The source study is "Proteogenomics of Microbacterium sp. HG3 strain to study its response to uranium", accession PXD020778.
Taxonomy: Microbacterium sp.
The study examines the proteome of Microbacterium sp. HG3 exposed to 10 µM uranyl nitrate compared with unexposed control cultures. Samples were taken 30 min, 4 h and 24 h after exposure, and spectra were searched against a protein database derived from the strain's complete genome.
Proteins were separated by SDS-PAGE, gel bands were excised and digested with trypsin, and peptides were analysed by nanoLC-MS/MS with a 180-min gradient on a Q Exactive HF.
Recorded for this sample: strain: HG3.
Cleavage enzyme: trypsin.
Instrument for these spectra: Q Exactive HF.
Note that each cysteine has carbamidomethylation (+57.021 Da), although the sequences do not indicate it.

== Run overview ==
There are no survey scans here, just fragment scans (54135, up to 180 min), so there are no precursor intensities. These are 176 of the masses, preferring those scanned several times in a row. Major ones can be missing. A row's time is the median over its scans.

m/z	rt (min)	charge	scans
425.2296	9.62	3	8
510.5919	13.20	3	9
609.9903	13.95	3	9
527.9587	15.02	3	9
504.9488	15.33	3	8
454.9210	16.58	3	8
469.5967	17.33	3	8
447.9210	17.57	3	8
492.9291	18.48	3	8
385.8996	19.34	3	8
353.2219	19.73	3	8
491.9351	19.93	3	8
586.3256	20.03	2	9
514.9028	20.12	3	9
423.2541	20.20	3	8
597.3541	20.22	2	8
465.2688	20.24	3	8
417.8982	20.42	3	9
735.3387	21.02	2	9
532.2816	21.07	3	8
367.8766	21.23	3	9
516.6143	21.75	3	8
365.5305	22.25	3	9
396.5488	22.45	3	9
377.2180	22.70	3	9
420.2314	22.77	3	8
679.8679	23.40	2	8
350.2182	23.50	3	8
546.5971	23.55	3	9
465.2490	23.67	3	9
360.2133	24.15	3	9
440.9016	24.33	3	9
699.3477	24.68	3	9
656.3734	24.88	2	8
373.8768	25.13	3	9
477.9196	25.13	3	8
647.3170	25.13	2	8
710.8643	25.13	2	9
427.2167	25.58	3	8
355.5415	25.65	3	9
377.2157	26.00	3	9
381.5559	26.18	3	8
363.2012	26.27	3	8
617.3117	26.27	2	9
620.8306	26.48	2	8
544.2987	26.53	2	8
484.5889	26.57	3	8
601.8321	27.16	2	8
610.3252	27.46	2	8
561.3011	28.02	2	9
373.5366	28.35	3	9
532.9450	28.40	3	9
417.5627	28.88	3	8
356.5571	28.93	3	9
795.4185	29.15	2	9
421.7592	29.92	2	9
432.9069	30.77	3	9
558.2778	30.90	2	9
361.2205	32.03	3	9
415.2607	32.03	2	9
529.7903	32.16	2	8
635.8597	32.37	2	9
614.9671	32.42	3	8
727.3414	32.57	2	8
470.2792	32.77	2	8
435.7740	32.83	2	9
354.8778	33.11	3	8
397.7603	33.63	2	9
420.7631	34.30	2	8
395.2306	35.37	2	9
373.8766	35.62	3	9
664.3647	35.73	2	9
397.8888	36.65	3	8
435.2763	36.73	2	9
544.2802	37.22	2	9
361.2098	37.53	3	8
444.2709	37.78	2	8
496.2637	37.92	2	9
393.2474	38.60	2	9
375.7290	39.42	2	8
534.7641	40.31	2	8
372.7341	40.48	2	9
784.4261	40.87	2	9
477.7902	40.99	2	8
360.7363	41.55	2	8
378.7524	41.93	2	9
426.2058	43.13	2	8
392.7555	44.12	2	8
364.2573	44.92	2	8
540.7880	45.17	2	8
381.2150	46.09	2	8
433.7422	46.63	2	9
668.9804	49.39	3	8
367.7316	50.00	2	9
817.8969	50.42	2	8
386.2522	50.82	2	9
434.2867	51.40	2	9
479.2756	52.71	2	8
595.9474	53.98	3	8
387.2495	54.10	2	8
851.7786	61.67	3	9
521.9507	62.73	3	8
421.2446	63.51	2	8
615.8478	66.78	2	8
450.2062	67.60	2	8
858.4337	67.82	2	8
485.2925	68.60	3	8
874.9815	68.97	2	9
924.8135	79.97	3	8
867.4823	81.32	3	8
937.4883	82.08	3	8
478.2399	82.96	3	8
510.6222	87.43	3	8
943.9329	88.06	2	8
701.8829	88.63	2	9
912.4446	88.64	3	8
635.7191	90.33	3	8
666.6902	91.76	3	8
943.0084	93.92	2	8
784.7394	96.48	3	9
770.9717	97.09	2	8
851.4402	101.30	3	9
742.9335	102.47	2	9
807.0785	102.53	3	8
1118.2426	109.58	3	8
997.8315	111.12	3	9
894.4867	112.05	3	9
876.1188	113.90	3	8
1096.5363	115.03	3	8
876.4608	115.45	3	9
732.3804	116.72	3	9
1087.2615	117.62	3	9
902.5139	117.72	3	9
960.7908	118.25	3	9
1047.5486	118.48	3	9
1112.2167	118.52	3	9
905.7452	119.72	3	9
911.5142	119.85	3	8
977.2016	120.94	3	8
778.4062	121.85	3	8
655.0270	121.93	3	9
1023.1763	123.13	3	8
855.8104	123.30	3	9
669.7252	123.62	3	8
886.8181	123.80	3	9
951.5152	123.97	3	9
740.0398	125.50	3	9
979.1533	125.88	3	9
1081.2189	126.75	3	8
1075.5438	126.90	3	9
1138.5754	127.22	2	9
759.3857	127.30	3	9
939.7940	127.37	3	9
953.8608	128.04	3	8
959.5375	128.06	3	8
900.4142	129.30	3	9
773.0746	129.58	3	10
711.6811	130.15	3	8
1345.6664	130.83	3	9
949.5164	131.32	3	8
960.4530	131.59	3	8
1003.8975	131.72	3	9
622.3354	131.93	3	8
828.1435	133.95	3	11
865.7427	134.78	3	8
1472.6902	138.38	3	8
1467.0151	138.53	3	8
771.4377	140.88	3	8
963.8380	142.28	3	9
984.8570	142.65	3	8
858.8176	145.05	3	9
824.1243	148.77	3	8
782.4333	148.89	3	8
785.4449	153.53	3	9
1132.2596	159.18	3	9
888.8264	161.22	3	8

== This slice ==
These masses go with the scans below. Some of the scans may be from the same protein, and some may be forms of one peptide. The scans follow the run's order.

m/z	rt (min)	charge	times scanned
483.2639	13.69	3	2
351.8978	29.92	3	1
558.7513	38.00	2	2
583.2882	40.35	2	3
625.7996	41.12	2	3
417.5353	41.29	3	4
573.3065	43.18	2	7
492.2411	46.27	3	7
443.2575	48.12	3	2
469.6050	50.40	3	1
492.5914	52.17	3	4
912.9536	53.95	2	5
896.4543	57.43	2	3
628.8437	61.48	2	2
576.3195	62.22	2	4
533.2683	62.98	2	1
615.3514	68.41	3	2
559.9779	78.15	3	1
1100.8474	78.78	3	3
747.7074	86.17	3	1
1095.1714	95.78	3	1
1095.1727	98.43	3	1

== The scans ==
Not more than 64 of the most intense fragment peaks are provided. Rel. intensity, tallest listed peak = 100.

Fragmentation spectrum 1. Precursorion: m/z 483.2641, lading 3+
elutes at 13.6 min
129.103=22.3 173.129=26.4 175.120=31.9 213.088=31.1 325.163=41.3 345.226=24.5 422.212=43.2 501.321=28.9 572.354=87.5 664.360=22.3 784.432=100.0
Candidate: QGRPPQPDAGVGIR [0.90]
Ions assigned: 784.432 is y8+, 572.354 is y6+, 422.212 is b4-NH3+, 325.163 is b3-NH3+, 175.120 is y1+, 213.088 is int PD, 501.321 is y5+, 345.226 is y3+, 664.360 is b6+

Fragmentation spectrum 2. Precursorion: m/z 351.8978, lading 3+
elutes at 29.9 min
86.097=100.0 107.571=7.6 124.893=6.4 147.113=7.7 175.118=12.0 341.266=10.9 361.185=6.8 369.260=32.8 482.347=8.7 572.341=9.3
Candidate: RLVIPAGSLK [0.90]
From: Xaa-Pro aminopeptidase (F6W70_05575, A0AAD3ZZT5, Microbacterium maritypicum)
Ions assigned: 86.097 is Imm-L/I, 369.260 is b3+, 341.266 is a3+, 572.341 is y6+, 482.347 is b4+, 147.113 is y1+

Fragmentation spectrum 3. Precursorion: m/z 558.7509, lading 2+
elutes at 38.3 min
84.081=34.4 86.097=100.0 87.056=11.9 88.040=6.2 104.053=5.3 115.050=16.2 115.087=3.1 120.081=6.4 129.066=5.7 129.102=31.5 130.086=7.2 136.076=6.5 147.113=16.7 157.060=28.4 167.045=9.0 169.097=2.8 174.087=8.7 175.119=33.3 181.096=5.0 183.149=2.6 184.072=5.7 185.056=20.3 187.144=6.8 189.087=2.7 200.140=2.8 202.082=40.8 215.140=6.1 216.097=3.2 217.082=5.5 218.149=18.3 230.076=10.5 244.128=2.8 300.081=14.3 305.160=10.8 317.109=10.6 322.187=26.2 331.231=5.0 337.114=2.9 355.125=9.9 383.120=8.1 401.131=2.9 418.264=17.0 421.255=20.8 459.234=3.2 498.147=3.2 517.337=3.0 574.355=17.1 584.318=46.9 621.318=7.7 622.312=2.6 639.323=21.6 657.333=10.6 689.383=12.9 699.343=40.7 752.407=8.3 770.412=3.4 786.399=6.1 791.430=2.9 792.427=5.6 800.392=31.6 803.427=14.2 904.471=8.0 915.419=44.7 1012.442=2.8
Candidate: SNDTDYVFR [0.99]
From: Xaa-Pro aminopeptidase (F6W70_05575, A0AAD3ZZT5, Microbacterium maritypicum)
Ions assigned: 584.318 is y4+, 915.419 is y7+, 202.082 is b2+, 699.343 is y5+, 175.119 is y1+, 800.392 is y6+, 322.187 is y2+, 421.255 is y3+, 185.056 is b2-NH3+, 300.081 is b3-NH3+, 87.056 is Imm-N, 305.160 is y2-NH3+, 317.109 is b3+, 230.076 is int ND, 174.087 is a2+, 136.076 is Imm-Y, 120.081 is Imm-F, 88.040 is Imm-D, 184.072 is b2-H2O+, 217.082 is int DT, 401.131 is b4-NH3+, 1012.442 is y8-NH3+, 189.087 is int DT-CO

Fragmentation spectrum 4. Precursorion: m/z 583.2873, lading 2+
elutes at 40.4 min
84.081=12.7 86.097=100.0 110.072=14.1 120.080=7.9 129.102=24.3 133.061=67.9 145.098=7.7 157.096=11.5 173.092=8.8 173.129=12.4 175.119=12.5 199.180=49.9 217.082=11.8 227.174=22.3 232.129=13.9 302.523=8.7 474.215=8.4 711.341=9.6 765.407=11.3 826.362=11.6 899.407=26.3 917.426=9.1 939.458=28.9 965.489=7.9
Candidate: no reliable match

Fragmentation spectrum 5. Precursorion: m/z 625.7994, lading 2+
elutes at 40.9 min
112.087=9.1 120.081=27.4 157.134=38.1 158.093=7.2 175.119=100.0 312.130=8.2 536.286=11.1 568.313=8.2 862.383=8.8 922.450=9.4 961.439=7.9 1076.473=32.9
Candidate: GDRAWEFVDR [0.99]
From: 50S ribosomal protein L5 (rplE, A0ACD4B3S2, Microbacterium maritypicum)
Ions assigned: 175.119 is y1+, 1076.473 is b9+, 120.081 is Imm-F, 536.286 is y4+, 922.450 is y7+, 112.087 is Imm-R-NH3, 862.383 is b7+, 312.130 is b3-NH3+, 961.439 is b8+, 158.093 is y1-NH3+

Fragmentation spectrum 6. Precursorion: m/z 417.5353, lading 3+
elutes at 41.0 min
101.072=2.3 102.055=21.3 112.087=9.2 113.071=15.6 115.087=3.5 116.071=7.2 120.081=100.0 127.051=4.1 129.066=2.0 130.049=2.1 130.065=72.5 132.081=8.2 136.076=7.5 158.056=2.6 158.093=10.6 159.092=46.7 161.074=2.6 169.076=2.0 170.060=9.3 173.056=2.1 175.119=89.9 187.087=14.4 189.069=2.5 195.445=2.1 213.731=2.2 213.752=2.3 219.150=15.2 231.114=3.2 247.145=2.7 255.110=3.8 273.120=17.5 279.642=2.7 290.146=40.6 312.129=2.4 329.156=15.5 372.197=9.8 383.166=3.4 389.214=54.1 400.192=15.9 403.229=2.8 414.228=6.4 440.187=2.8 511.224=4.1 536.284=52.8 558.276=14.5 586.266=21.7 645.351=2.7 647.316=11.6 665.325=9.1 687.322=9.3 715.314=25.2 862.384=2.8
Same neutral mass as scan 5, at another charge and at about the same time. The peaks in common include scan 5's b7+, y1+ and y4+.
Candidate: GDRAWEFVDR [0.99]
From: 50S ribosomal protein L5 (rplE, A0ACD4B3S2, Microbacterium maritypicum)
Ions assigned: 120.081 is Imm-F, 175.119 is y1+, 389.214 is y3+, 536.284 is y4+, 159.092 is Imm-W, 290.146 is y2+, 715.314 is b6+, 102.055 is Imm-E, 273.120 is y2-NH3+, 400.192 is b4+, 329.156 is b3+, 219.150 is int FV-CO, 647.316 is y5-H2O+, 158.093 is y1-NH3+, 372.197 is a4+, 687.322 is a6+, 112.087 is Imm-R-NH3, 665.325 is y5+, 414.228 is int RAW, 383.166 is b4-NH3+, 862.384 is b7+, 247.145 is int FV, 312.129 is b3-NH3+, 173.056 is b2+

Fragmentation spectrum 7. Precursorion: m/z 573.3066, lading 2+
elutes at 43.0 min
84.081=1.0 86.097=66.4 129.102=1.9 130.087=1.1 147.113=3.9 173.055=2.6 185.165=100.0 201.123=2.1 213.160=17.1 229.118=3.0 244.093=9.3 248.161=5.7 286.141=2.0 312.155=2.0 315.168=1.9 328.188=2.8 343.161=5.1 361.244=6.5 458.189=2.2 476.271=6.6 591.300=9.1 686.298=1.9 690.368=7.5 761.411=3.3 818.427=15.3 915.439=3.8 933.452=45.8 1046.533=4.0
Candidate: VIDGAVDDLTK [0.99]
From: a variant or close relative of 50S ribosomal protein L5 (rplE, A0ACD4B3S2, Microbacterium maritypicum)
Ions assigned: 185.165 is a2+, 86.097 is Imm-L/I, 933.452 is y9+, 213.160 is b2+, 818.427 is y8+, 244.093 is int DGA, 591.300 is y5+, 690.368 is y6+, 476.271 is y4+, 361.244 is y3+, 248.161 is y2+, 343.161 is int DGAV, 1046.533 is y10+, 147.113 is y1+, 915.439 is y9-H2O+, 761.411 is y7+, 229.118 is int ID, 328.188 is b3+, 173.055 is int DG, 201.123 is int ID-CO, 286.141 is int IDG, 129.102 is y1-H2O+, 130.087 is y1-NH3+, 84.081 is Imm-K-NH3

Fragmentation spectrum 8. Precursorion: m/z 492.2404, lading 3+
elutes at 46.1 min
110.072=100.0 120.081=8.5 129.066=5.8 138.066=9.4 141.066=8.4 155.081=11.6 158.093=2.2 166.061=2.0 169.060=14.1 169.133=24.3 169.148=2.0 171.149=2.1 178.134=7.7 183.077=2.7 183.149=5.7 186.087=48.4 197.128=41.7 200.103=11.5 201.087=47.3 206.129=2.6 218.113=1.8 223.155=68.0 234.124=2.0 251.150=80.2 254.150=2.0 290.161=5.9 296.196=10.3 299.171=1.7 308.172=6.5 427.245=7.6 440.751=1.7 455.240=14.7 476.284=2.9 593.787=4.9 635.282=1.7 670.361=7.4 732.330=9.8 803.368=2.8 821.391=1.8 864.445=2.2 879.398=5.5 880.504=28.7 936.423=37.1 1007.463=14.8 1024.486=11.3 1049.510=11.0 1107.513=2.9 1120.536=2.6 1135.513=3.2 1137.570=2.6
Candidate: HLGFPFRSEDAQA [0.90]
From: 50S ribosomal protein L5 (rplE, A0ACD4B3S2, Microbacterium maritypicum)
Ions assigned: 110.072 is Imm-H, 251.150 is b2+, 223.155 is a2+, 201.087 is y2-NH3+, 455.240 is b4+, 200.103 is y2-H2O+, 732.330 is int PFRSED, 120.081 is Imm-F, 427.245 is a4+, 308.172 is b3+, 290.161 is b3-H2O+, 593.787 is b10++, 218.113 is y2+

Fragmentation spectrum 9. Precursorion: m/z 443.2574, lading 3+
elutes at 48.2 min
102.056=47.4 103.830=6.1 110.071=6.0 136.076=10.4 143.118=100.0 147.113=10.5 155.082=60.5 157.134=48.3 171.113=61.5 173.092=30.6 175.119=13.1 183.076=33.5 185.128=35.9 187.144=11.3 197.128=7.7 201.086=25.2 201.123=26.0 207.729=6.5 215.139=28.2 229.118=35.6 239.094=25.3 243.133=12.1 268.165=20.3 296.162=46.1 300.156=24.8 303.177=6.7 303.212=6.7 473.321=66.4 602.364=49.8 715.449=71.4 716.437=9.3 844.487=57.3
Candidate: EALAVELEGIRK [0.99]
Ions assigned: 143.118 is int AV-CO, 715.449 is y6+, 473.321 is y4+, 171.113 is int AV, 844.487 is y7+, 602.364 is y5+, 157.134 is int AL-CO, 102.056 is a1+, 296.162 is b3-H2O+, 185.128 is int AL, 229.118 is int VE, 183.076 is b2-H2O+, 173.092 is a2+, 215.139 is int EL-CO, 201.123 is int VE-CO, 201.086 is b2+, 300.156 is int AVE, 243.133 is int EL, 147.113 is y1+, 303.212 is y2+

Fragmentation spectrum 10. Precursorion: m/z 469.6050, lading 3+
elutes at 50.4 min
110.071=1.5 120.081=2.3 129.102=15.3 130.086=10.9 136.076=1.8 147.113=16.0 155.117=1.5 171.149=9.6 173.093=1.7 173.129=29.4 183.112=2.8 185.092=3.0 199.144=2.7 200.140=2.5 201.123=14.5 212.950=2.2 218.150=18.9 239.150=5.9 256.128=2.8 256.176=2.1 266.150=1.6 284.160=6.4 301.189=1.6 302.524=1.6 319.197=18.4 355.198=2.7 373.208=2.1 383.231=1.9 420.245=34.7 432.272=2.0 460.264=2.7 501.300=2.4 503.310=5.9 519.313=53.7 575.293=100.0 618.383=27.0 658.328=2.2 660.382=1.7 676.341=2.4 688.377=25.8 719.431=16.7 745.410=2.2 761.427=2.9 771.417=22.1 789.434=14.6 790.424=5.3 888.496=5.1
Candidate: VRGFDITVVTTAK [0.99]
From: 50S ribosomal protein L5 (rplE, A0ACD4B3S2, Microbacterium maritypicum)
Ions assigned: 575.293 is b5+, 519.313 is y5+, 420.245 is y4+, 618.383 is y6+, 688.377 is b6+, 771.417 is b7-H2O+, 218.150 is y2+, 319.197 is y3+, 719.431 is y7+, 147.113 is y1+, 129.102 is y1-H2O+, 789.434 is b7+, 201.123 is y2-NH3+, 130.086 is y1-NH3+, 171.149 is int VV-CO, 239.150 is b2-NH3+, 888.496 is b8+, 761.427 is a7+, 199.144 is int VV, 460.264 is b4+, 200.140 is y2-H2O+, 501.300 is y5-H2O+, 120.081 is b2-NH3++, 256.176 is b2+, 373.208 is int VTTA, 432.272 is a4+, 660.382 is a6+, 173.093 is int TA, 301.189 is y3-H2O+

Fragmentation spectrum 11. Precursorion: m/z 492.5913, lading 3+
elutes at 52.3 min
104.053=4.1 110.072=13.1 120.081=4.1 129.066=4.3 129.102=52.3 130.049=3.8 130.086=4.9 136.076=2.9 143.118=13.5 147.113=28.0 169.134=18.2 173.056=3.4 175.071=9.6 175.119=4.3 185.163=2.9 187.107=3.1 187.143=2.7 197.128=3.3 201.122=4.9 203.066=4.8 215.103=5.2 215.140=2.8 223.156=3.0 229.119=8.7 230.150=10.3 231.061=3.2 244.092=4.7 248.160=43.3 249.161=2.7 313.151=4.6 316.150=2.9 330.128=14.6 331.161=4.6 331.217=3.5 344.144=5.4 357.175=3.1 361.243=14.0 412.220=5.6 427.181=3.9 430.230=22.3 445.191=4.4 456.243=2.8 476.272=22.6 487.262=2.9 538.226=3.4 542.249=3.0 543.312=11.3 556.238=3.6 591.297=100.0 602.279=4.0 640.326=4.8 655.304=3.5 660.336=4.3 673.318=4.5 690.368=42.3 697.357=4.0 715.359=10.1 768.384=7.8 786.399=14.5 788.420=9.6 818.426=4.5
Against scan 7, the neutral mass is about 330.15 Da heavier. The peaks in common include scan 7's y1+, y2+, y3+, y4+, y5+, y6+ and y8+. Shifted by that mass: scan 7's b2+ to 543.312 (b5+ here).
Candidate: DSKVIDGAVDDLTK [0.99]
From: a variant or close relative of 50S ribosomal protein L5 (rplE, A0ACD4B3S2, Microbacterium maritypicum)
Ions assigned: 591.297 is y5+, 129.102 is y1-H2O+, 248.160 is y2+, 690.368 is y6+, 147.113 is y1+, 476.272 is y4+, 430.230 is b4+, 330.128 is int VDD, 786.399 is b8+, 361.243 is y3+, 543.312 is b5+, 230.150 is y2-H2O+, 715.359 is b7+, 175.071 is a2+, 229.119 is int ID, 768.384 is b8-H2O+, 412.220 is b4-H2O+, 344.144 is int DDL, 215.103 is int VD, 130.086 is y1-NH3+, 201.122 is int ID-CO, 203.066 is b2+, 640.326 is b6-H2O+, 244.092 is int DGA, 331.161 is b3+, 313.151 is b3-H2O+, 818.426 is y8+, 445.191 is int DDLT, 129.066 is int GA, 697.357 is b7-H2O+, 173.056 is int DG, 197.128 is int LT-H2O, 231.061 is int DD, 357.175 is int IDGA, 187.107 is int VD-CO, 215.140 is int LT, 187.143 is int LT-CO

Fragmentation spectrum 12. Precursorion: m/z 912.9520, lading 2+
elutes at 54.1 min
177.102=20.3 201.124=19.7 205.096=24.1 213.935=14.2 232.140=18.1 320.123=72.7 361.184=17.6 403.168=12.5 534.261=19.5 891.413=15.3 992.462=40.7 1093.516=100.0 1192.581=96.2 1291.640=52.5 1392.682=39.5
Candidate: GFDITVVTTAKTDDEGR [0.99]
From: 50S ribosomal protein L5 (rplE, A0ACD4B3S2, Microbacterium maritypicum)
Ions assigned: 1093.516 is y10+, 1192.581 is y11+, 320.123 is b3+, 1291.640 is y12+, 992.462 is y9+, 1392.682 is y13+, 205.096 is b2+, 177.102 is a2+, 201.124 is int TV, 534.261 is b5+, 232.140 is y2+, 361.184 is y3+, 891.413 is y8+

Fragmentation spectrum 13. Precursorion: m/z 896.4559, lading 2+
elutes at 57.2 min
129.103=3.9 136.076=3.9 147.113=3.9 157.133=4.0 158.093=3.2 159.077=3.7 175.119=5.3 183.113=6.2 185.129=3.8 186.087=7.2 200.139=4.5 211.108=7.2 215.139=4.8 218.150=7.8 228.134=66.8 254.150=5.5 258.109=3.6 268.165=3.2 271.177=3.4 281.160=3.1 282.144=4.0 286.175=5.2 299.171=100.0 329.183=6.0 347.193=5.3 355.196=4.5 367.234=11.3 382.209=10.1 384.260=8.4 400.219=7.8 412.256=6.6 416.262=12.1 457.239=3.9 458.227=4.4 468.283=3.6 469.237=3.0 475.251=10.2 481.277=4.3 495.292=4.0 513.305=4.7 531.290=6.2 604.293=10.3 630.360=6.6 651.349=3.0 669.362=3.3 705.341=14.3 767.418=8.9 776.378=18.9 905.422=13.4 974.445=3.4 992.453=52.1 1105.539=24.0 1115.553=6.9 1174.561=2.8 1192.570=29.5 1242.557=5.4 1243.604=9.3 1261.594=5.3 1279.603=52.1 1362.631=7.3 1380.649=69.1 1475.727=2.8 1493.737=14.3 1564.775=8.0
Candidate: LNALTSSLSEATEQEAK [0.99]
Ions assigned: 299.171 is b3+, 1380.649 is y13+, 228.134 is b2+, 992.453 is y9+, 1279.603 is y12+, 1192.570 is y11+, 1105.539 is y10+, 776.378 is y7+, 705.341 is y6+, 1493.737 is y14+, 905.422 is y8+, 604.293 is y5+, 475.251 is y4+, 384.260 is a4+, 1564.775 is y15+, 218.150 is y2+, 400.219 is int NALT, 1362.631 is y13-H2O+, 211.108 is b2-NH3+, 186.087 is int NA, 412.256 is b4+, 329.183 is y3-H2O+, 347.193 is y3+, 1261.594 is y12-H2O+, 286.175 is int ALT, 215.139 is int LT, 513.305 is b5+, 200.139 is a2+, 458.227 is y4-NH3+, 495.292 is b5-H2O+, 282.144 is b3-NH3+, 157.133 is int AL-CO, 147.113 is y1+, 129.103 is y1-H2O+, 457.239 is y4-H2O+, 185.129 is int AL, 258.109 is int EQ, 974.445 is y9-H2O+, 271.177 is a3+, 669.362 is b7-H2O+, 158.093 is int NA-CO, 268.165 is int ALT-H2O, 281.160 is b3-H2O+, 1475.727 is y14-H2O+, 1174.561 is y11-H2O+
Another precursor seems to contribute: SAVGPIHFACSDMAGAGYQHVDGAIR, charge 3, m/z 896.42; its peaks: 159.077 is b2+, 175.119 is y1+, 416.262 is y4+, 531.290 is y5+, 630.360 is y6+, 767.418 is y7+, 1115.553 is y10+, 1242.557 is b12+

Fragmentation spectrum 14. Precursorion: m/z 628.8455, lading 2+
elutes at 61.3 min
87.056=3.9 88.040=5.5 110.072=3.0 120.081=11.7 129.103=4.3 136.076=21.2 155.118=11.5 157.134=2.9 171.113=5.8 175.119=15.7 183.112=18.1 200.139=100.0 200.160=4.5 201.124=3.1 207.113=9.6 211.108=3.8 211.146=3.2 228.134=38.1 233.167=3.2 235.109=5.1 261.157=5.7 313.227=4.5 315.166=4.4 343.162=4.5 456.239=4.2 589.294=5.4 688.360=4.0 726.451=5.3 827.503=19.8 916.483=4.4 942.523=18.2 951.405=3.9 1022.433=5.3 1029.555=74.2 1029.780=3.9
Candidate: NLSDTVPLIER [0.95]
From: ABC transporter permease (NMQ05_07835, A0ACD4BAQ7, Microbacterium maritypicum)
Ions assigned: 200.139 is a2+, 1029.555 is y9+, 228.134 is b2+, 827.503 is y7+, 942.523 is y8+, 183.112 is int LS-H2O, 175.119 is y1+, 88.040 is Imm-D, 726.451 is y6+, 315.166 is b3+, 87.056 is a1+, 211.108 is b2-NH3+, 211.146 is int PL, 201.124 is int LS

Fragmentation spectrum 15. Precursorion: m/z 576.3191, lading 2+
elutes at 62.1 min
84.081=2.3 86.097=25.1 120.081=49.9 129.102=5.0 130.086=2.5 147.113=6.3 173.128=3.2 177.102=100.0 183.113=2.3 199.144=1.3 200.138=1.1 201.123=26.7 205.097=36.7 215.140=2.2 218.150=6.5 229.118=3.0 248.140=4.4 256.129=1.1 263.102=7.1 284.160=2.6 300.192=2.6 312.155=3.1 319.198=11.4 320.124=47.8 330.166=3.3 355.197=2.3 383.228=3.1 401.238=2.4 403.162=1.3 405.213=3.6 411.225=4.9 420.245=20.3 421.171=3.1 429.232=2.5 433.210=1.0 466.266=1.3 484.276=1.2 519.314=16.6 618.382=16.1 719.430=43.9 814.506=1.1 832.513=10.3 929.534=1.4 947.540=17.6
Relative to scan 10, this peptide measures about 255.17 Da lighter. Recurring here: that scan's y1+, y2+, y3+, y4+, y5+, y6+ and y7+. Moved by the same mass: scan 10's b4+ to 205.097 (b2+ here), b5+ to 320.124 (b3+ here), b6+ to 433.210 (b4+ here).
Candidate: GFDITVVTTAK [0.99]
From: 50S ribosomal protein L5 (rplE, A0ACD4B3S2, Microbacterium maritypicum)
Ions assigned: 177.102 is a2+, 120.081 is Imm-F, 320.124 is b3+, 719.430 is y7+, 205.097 is b2+, 201.123 is y2-NH3+, 86.097 is Imm-L/I, 420.245 is y4+, 947.540 is y9+, 519.314 is y5+, 618.382 is y6+, 319.198 is y3+, 832.513 is y8+, 263.102 is int FD, 218.150 is y2+, 147.113 is y1+, 129.102 is y1-H2O+, 405.213 is a4+, 330.166 is int DIT, 312.155 is int DIT-H2O, 229.118 is int DI, 300.192 is int TVV, 130.086 is y1-NH3+, 429.232 is int DITV, 401.238 is int TVVT, 84.081 is Imm-K-NH3, 215.140 is int IT, 929.534 is y9-H2O+, 199.144 is int VV, 814.506 is y8-H2O+, 200.138 is y2-H2O+, 433.210 is b4+

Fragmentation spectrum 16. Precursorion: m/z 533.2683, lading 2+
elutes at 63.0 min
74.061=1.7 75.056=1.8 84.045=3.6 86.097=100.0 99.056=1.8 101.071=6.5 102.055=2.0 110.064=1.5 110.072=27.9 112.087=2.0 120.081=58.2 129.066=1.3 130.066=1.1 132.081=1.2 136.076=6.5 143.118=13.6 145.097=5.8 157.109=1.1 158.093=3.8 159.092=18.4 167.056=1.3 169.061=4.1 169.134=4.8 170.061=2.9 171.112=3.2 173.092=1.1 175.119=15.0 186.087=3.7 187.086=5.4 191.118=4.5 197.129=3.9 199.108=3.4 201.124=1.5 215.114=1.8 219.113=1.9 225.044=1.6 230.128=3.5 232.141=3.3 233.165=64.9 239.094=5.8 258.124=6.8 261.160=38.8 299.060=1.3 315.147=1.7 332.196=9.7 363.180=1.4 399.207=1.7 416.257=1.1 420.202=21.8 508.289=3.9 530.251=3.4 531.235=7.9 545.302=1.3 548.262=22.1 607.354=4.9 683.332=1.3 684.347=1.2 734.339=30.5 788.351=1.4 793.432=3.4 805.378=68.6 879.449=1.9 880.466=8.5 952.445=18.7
Candidate: IFAWQGMGR [0.99]
From: ABC transporter permease (NMQ05_07835, A0ACD4BAQ7, Microbacterium maritypicum)
Ions assigned: 86.097 is Imm-L/I, 805.378 is y7+, 233.165 is a2+, 120.081 is Imm-F, 261.160 is b2+, 734.339 is y6+, 548.262 is y5+, 420.202 is y4+, 952.445 is y8+, 159.092 is Imm-W, 175.119 is y1+, 332.196 is b3+, 531.235 is y5-NH3+, 258.124 is int AW, 101.071 is Imm-Q, 191.118 is int FA-CO, 158.093 is y1-NH3+, 186.087 is int QG, 84.045 is Imm-Q-NH3, 230.128 is int AW-CO, 232.141 is y2+, 112.087 is Imm-R-NH3, 219.113 is int FA, 215.114 is y2-NH3+, 315.147 is int WQ, 788.351 is y7-NH3+, 363.180 is y3+, 157.109 is y1-H2O+

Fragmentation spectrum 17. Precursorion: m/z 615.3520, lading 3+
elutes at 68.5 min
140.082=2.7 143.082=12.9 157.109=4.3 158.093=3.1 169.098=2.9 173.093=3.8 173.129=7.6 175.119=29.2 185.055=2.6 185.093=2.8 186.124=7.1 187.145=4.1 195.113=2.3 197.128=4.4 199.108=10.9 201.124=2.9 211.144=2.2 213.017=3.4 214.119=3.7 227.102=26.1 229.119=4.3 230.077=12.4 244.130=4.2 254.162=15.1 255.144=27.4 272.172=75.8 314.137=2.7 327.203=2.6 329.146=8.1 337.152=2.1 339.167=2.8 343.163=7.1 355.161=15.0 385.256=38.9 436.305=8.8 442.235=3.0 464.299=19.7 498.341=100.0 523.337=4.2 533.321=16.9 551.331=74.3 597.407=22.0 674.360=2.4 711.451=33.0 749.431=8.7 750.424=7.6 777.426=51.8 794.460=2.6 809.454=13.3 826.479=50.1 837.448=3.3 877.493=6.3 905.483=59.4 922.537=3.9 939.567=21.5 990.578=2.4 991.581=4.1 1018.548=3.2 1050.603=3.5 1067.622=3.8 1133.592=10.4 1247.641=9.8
Candidate: RPPLSPEQIDNVLIPR [0.99]
From: ABC transporter permease (NMQ05_07835, A0ACD4BAQ7, Microbacterium maritypicum)
Ions assigned: 498.341 is y4+, 272.172 is y2+, 551.331 is b5+, 905.483 is b8+, 777.426 is b7+, 826.479 is y7+, 385.256 is y3+, 711.451 is y6+, 175.119 is y1+, 255.144 is y2-NH3+, 227.102 is int PE, 597.407 is y5+, 939.567 is y8+, 464.299 is b4+, 533.321 is b5-H2O+, 254.162 is b2+, 355.161 is int PEQ, 809.454 is y7-NH3+, 230.077 is int DN, 199.108 is int PE-CO, 1133.592 is b10+, 1247.641 is b11+, 436.305 is a4+, 749.431 is a7+, 329.146 is int DNV, 173.129 is int LS-CO, 186.124 is int NV-CO, 343.163 is int IDN, 877.493 is a8+, 229.119 is int ID, 157.109 is y1-H2O+, 523.337 is a5+, 922.537 is y8-NH3+, 1067.622 is y9+, 214.119 is int NV, 1050.603 is y9-NH3+, 158.093 is y1-NH3+, 201.124 is int LS, 185.093 is int SP, 314.137 is int SPE, 327.203 is int NVL, 195.113 is int PP, 211.144 is int PL, 337.152 is int PEQ-H2O

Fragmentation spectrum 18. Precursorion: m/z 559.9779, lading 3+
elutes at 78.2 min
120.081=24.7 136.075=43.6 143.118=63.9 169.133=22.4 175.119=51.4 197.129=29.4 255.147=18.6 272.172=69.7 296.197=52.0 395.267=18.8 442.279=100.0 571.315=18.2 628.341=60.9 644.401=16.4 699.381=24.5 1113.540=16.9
Candidate: GLPVVVIEGDAGEGIPR [0.85]; alternatively something unlisted [0.15]
From: Transcriptional regulator (RSA3_16830, A0A147F354, Microbacterium testaceum)
Ions assigned: 442.279 is y4+, 272.172 is y2+, 143.118 is a2+, 628.341 is y6+, 296.197 is int PVV, 175.119 is y1+, 197.129 is int PV, 699.381 is y7+, 169.133 is int PV-CO, 395.267 is int PVVV, 255.147 is y2-NH3+, 571.315 is y5+, 1113.540 is y11+

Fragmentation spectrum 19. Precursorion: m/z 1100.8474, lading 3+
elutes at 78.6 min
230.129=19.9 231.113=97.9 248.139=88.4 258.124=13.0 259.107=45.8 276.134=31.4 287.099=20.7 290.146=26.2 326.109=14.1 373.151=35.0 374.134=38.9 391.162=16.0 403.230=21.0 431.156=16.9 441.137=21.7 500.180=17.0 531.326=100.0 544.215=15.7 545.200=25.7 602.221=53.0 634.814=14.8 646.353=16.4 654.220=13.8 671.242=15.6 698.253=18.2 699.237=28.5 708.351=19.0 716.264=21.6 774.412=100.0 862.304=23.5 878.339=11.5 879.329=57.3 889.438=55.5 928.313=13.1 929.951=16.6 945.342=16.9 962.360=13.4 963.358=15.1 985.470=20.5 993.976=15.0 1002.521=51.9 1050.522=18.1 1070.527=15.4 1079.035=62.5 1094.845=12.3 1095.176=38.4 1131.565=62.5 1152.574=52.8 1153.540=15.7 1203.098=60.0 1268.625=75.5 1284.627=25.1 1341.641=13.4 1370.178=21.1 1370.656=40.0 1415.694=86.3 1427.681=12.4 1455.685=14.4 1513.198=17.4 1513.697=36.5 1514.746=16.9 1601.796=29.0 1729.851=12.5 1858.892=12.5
Candidate: QFDGNGNYTFGLQEQSVFHEIDQDKIDR [0.99]
From: 50S ribosomal protein L5 (rplE, A0ACD4B3S2, Microbacterium maritypicum)
Ions assigned: 531.326 is y4+, 774.412 is y6+, 248.139 is a2+, 1415.694 is y11+, 1268.625 is y10+, 1079.035 is y18++, 1131.565 is y9+, 1203.098 is y20++, 879.329 is b8-NH3+, 889.438 is y7+, 602.221 is b6-NH3+, 1152.574 is y19++, 1002.521 is y8+, 259.107 is b2-NH3+, 374.134 is b3-NH3+, 1095.176 is prec-NH3+++, 1513.697 is y26++ isotope, 373.151 is b3-H2O+, 276.134 is b2+, 1601.796 is y13+, 290.146 is y2+, 545.200 is b5-NH3+, 1284.627 is y21++, 716.264 is b7-NH3+, 403.230 is y3+, 287.099 is int DGN, 985.470 is y16-NH3++, 708.351 is y11++, 1050.522 is y17++, 1513.198 is y26++, 431.156 is b4-NH3+, 929.951 is y15++, 646.353 is y5+, 391.162 is b3+, 544.215 is b5-H2O+, 1070.527 is y18-NH3++, 993.976 is y16++, 634.814 is y10++, 1455.685 is y25++, 1341.641 is y22++, 258.124 is b2-H2O+, 1729.851 is y14+, 1858.892 is y15+, 1094.845 is prec-H2O+++, 878.339 is b8-H2O+

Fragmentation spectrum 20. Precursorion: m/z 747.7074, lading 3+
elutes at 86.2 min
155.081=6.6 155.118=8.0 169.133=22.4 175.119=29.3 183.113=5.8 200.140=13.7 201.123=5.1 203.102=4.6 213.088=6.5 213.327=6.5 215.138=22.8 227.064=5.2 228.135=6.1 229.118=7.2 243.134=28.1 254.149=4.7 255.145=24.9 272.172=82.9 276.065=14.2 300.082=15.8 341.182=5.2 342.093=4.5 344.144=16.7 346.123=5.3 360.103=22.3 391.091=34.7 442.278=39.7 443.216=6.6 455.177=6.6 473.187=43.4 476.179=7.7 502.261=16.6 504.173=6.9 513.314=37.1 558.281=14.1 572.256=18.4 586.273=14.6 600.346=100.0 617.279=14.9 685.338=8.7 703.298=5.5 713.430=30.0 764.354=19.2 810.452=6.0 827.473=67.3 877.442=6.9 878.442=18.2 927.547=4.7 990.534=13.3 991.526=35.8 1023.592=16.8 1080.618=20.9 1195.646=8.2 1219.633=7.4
Candidate: IEDDIVMTEDGPVNLSAGIPR [0.99]
From: Xaa-Pro aminopeptidase (F6W70_05575, A0AAD3ZZT5, Microbacterium maritypicum)
Ions assigned: 600.346 is y6+, 272.172 is y2+, 827.473 is y8+, 473.187 is b4+, 442.278 is y4+, 513.314 is y5+, 713.430 is y7+, 175.119 is y1+, 243.134 is b2+, 255.145 is y2-NH3+, 215.138 is a2+, 360.103 is int EDD, 1080.618 is y11+, 1023.592 is y10+, 344.144 is int DDI, 586.273 is b5+, 558.281 is a5+, 200.140 is int NL-CO, 685.338 is b6+, 1195.646 is y12+, 229.118 is int DI, 155.081 is int GP, 443.216 is int DDIV, 455.177 is b4-H2O+, 228.135 is int NL, 810.452 is y8-NH3+, 183.113 is int LS-H2O, 346.123 is int TED, 201.123 is int LS, 254.149 is int GPV, 342.093 is int EDD-H2O

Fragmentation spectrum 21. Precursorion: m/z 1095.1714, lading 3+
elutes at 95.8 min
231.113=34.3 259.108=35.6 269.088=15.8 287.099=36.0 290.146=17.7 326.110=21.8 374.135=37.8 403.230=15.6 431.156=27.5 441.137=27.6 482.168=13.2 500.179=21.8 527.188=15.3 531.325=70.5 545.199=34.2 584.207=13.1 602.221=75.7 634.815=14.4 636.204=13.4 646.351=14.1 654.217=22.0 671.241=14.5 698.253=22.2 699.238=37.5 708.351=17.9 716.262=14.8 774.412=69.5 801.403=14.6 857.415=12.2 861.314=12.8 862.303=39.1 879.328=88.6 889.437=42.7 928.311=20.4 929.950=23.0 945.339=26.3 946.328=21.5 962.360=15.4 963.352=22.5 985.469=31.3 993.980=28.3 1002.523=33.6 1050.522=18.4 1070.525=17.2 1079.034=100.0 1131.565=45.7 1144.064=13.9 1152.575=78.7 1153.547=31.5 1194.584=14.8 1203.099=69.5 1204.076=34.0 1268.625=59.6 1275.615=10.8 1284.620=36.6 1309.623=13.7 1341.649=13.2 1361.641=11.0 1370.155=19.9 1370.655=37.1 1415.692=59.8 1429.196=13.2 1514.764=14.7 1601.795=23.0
Against scan 19, this peptide measures about 17.03 Da lighter. The peaks in common include that scan's y15++, y16++, y17++, y18++, y19++, y20++, y21++ and y22++. Shifted by that mass: scan 19's b2+ to 259.108, b3+ to 374.135.
Candidate: (pyro)-QFDGNGNYTFGLQEQSVFHEIDQDKIDR [0.99]
From: 50S ribosomal protein L5 (rplE, A0ACD4B3S2, Microbacterium maritypicum)
Ions assigned: 1079.034 is y18++, 879.328 is b8+, 1152.575 is y19++, 602.221 is b6+, 531.325 is y4+, 774.412 is y6+, 1203.099 is y20++, 1415.692 is y11+, 1268.625 is y10+, 1131.565 is y9+, 889.437 is y7+, 862.303 is b8-NH3+, 374.135 is b3+, 699.238 is b7-NH3+, 1370.655 is y23++ isotope, 1284.620 is y21++, 287.099 is int DGN, 259.108 is b2+, 231.113 is a2+, 545.199 is b5+, 1002.523 is y8+, 985.469 is y16-NH3++, 993.980 is y16++, 431.156 is b4+, 929.950 is y15++, 1601.795 is y13+, 963.352 is b9-NH3+, 698.253 is b7-H2O+, 1370.155 is y23++, 1050.522 is y17++, 708.351 is y11++, 290.146 is y2+, 1070.525 is y18-NH3++, 403.230 is y3+, 962.360 is b9-H2O+, 527.188 is b5-H2O+, 1194.584 is y20-NH3++, 716.262 is b7+, 1514.764 is y12+, 801.403 is y13++, 634.815 is y10++, 646.351 is y5+, 1144.064 is y19-NH3++, 1341.649 is y22++, 584.207 is b6-H2O+, 861.314 is b8-H2O+, 1361.641 is y23-NH3++, 1275.615 is y21-H2O++

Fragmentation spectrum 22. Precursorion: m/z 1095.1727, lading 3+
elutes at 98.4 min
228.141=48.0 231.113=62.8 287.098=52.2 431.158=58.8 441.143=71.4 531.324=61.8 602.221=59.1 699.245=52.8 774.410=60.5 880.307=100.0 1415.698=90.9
Same precursor as scan 21, but 3 min later. Recurring here: that scan's b4+, b6+, y4+, y6+ and y11+.
Candidate: (pyro)-QFDGNGNYTFGLQEQSVFHEIDQDKIDR [0.60]; alternatively something unlisted [0.40]
From: 50S ribosomal protein L5 (rplE, A0ACD4B3S2, Microbacterium maritypicum), if the peptide is right
Ions assigned: 1415.698 is y11+, 231.113 is a2+, 531.324 is y4+, 774.410 is y6+, 602.221 is b6+, 431.158 is b4+, 699.245 is b7-NH3+, 287.098 is int DGN

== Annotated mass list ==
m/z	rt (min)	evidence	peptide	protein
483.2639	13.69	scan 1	QGRPPQPDAGVGIR	-
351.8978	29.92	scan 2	RLVIPAGSLK	Xaa-Pro aminopeptidase (A0AAD3ZZT5)
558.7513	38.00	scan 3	SNDTDYVFR	Xaa-Pro aminopeptidase (A0AAD3ZZT5)
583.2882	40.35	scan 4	unknown	-
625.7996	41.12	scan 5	GDRAWEFVDR	rplE
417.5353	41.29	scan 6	GDRAWEFVDR	rplE
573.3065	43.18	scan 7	VIDGAVDDLTK	a variant or close relative of rplE
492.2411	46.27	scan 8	HLGFPFRSEDAQA	rplE
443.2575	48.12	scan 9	EALAVELEGIRK	-
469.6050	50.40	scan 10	VRGFDITVVTTAK	rplE
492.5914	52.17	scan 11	DSKVIDGAVDDLTK	a variant or close relative of rplE
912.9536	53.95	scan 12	GFDITVVTTAKTDDEGR	rplE
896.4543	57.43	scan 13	LNALTSSLSEATEQEAK	-
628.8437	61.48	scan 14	NLSDTVPLIER	ABC transporter permease (A0ACD4BAQ7)
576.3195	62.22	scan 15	GFDITVVTTAK	rplE
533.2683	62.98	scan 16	IFAWQGMGR	ABC transporter permease (A0ACD4BAQ7)
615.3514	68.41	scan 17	RPPLSPEQIDNVLIPR	ABC transporter permease (A0ACD4BAQ7)
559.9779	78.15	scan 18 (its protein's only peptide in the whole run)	GLPVVVIEGDAGEGIPR	Transcriptional regulator (A0A147F354) (rests on one peptide)
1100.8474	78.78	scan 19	QFDGNGNYTFGLQEQSVFHEIDQDKIDR	rplE
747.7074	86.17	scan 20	IEDDIVMTEDGPVNLSAGIPR	Xaa-Pro aminopeptidase (A0AAD3ZZT5)
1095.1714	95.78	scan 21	(pyro)-QFDGNGNYTFGLQEQSVFHEIDQDKIDR	rplE
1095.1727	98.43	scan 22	(pyro)-QFDGNGNYTFGLQEQSVFHEIDQDKIDR (uncertain)	rplE, if the peptide is right

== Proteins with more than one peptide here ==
- Scans 2, 3 and 20: 3 peptides of Xaa-Pro aminopeptidase (F6W70_05575, A0AAD3ZZT5, Microbacterium maritypicum). These scans cover residues 73-82, 85-93 and 439-459 of its 473 residues.
- Scans 5, 6, 7, 8, 10, 11, 12, 15, 19 and 21: 8 peptides of 50S ribosomal protein L5 (rplE, A0ACD4B3S2, Microbacterium maritypicum) or of its close relatives. Scan 22 may belong here too.
- Scans 14, 16 and 17: 3 peptides of ABC transporter permease (NMQ05_07835, A0ACD4BAQ7, Microbacterium maritypicum). These scans cover residues 41-67 and 273-281 of its 327 residues.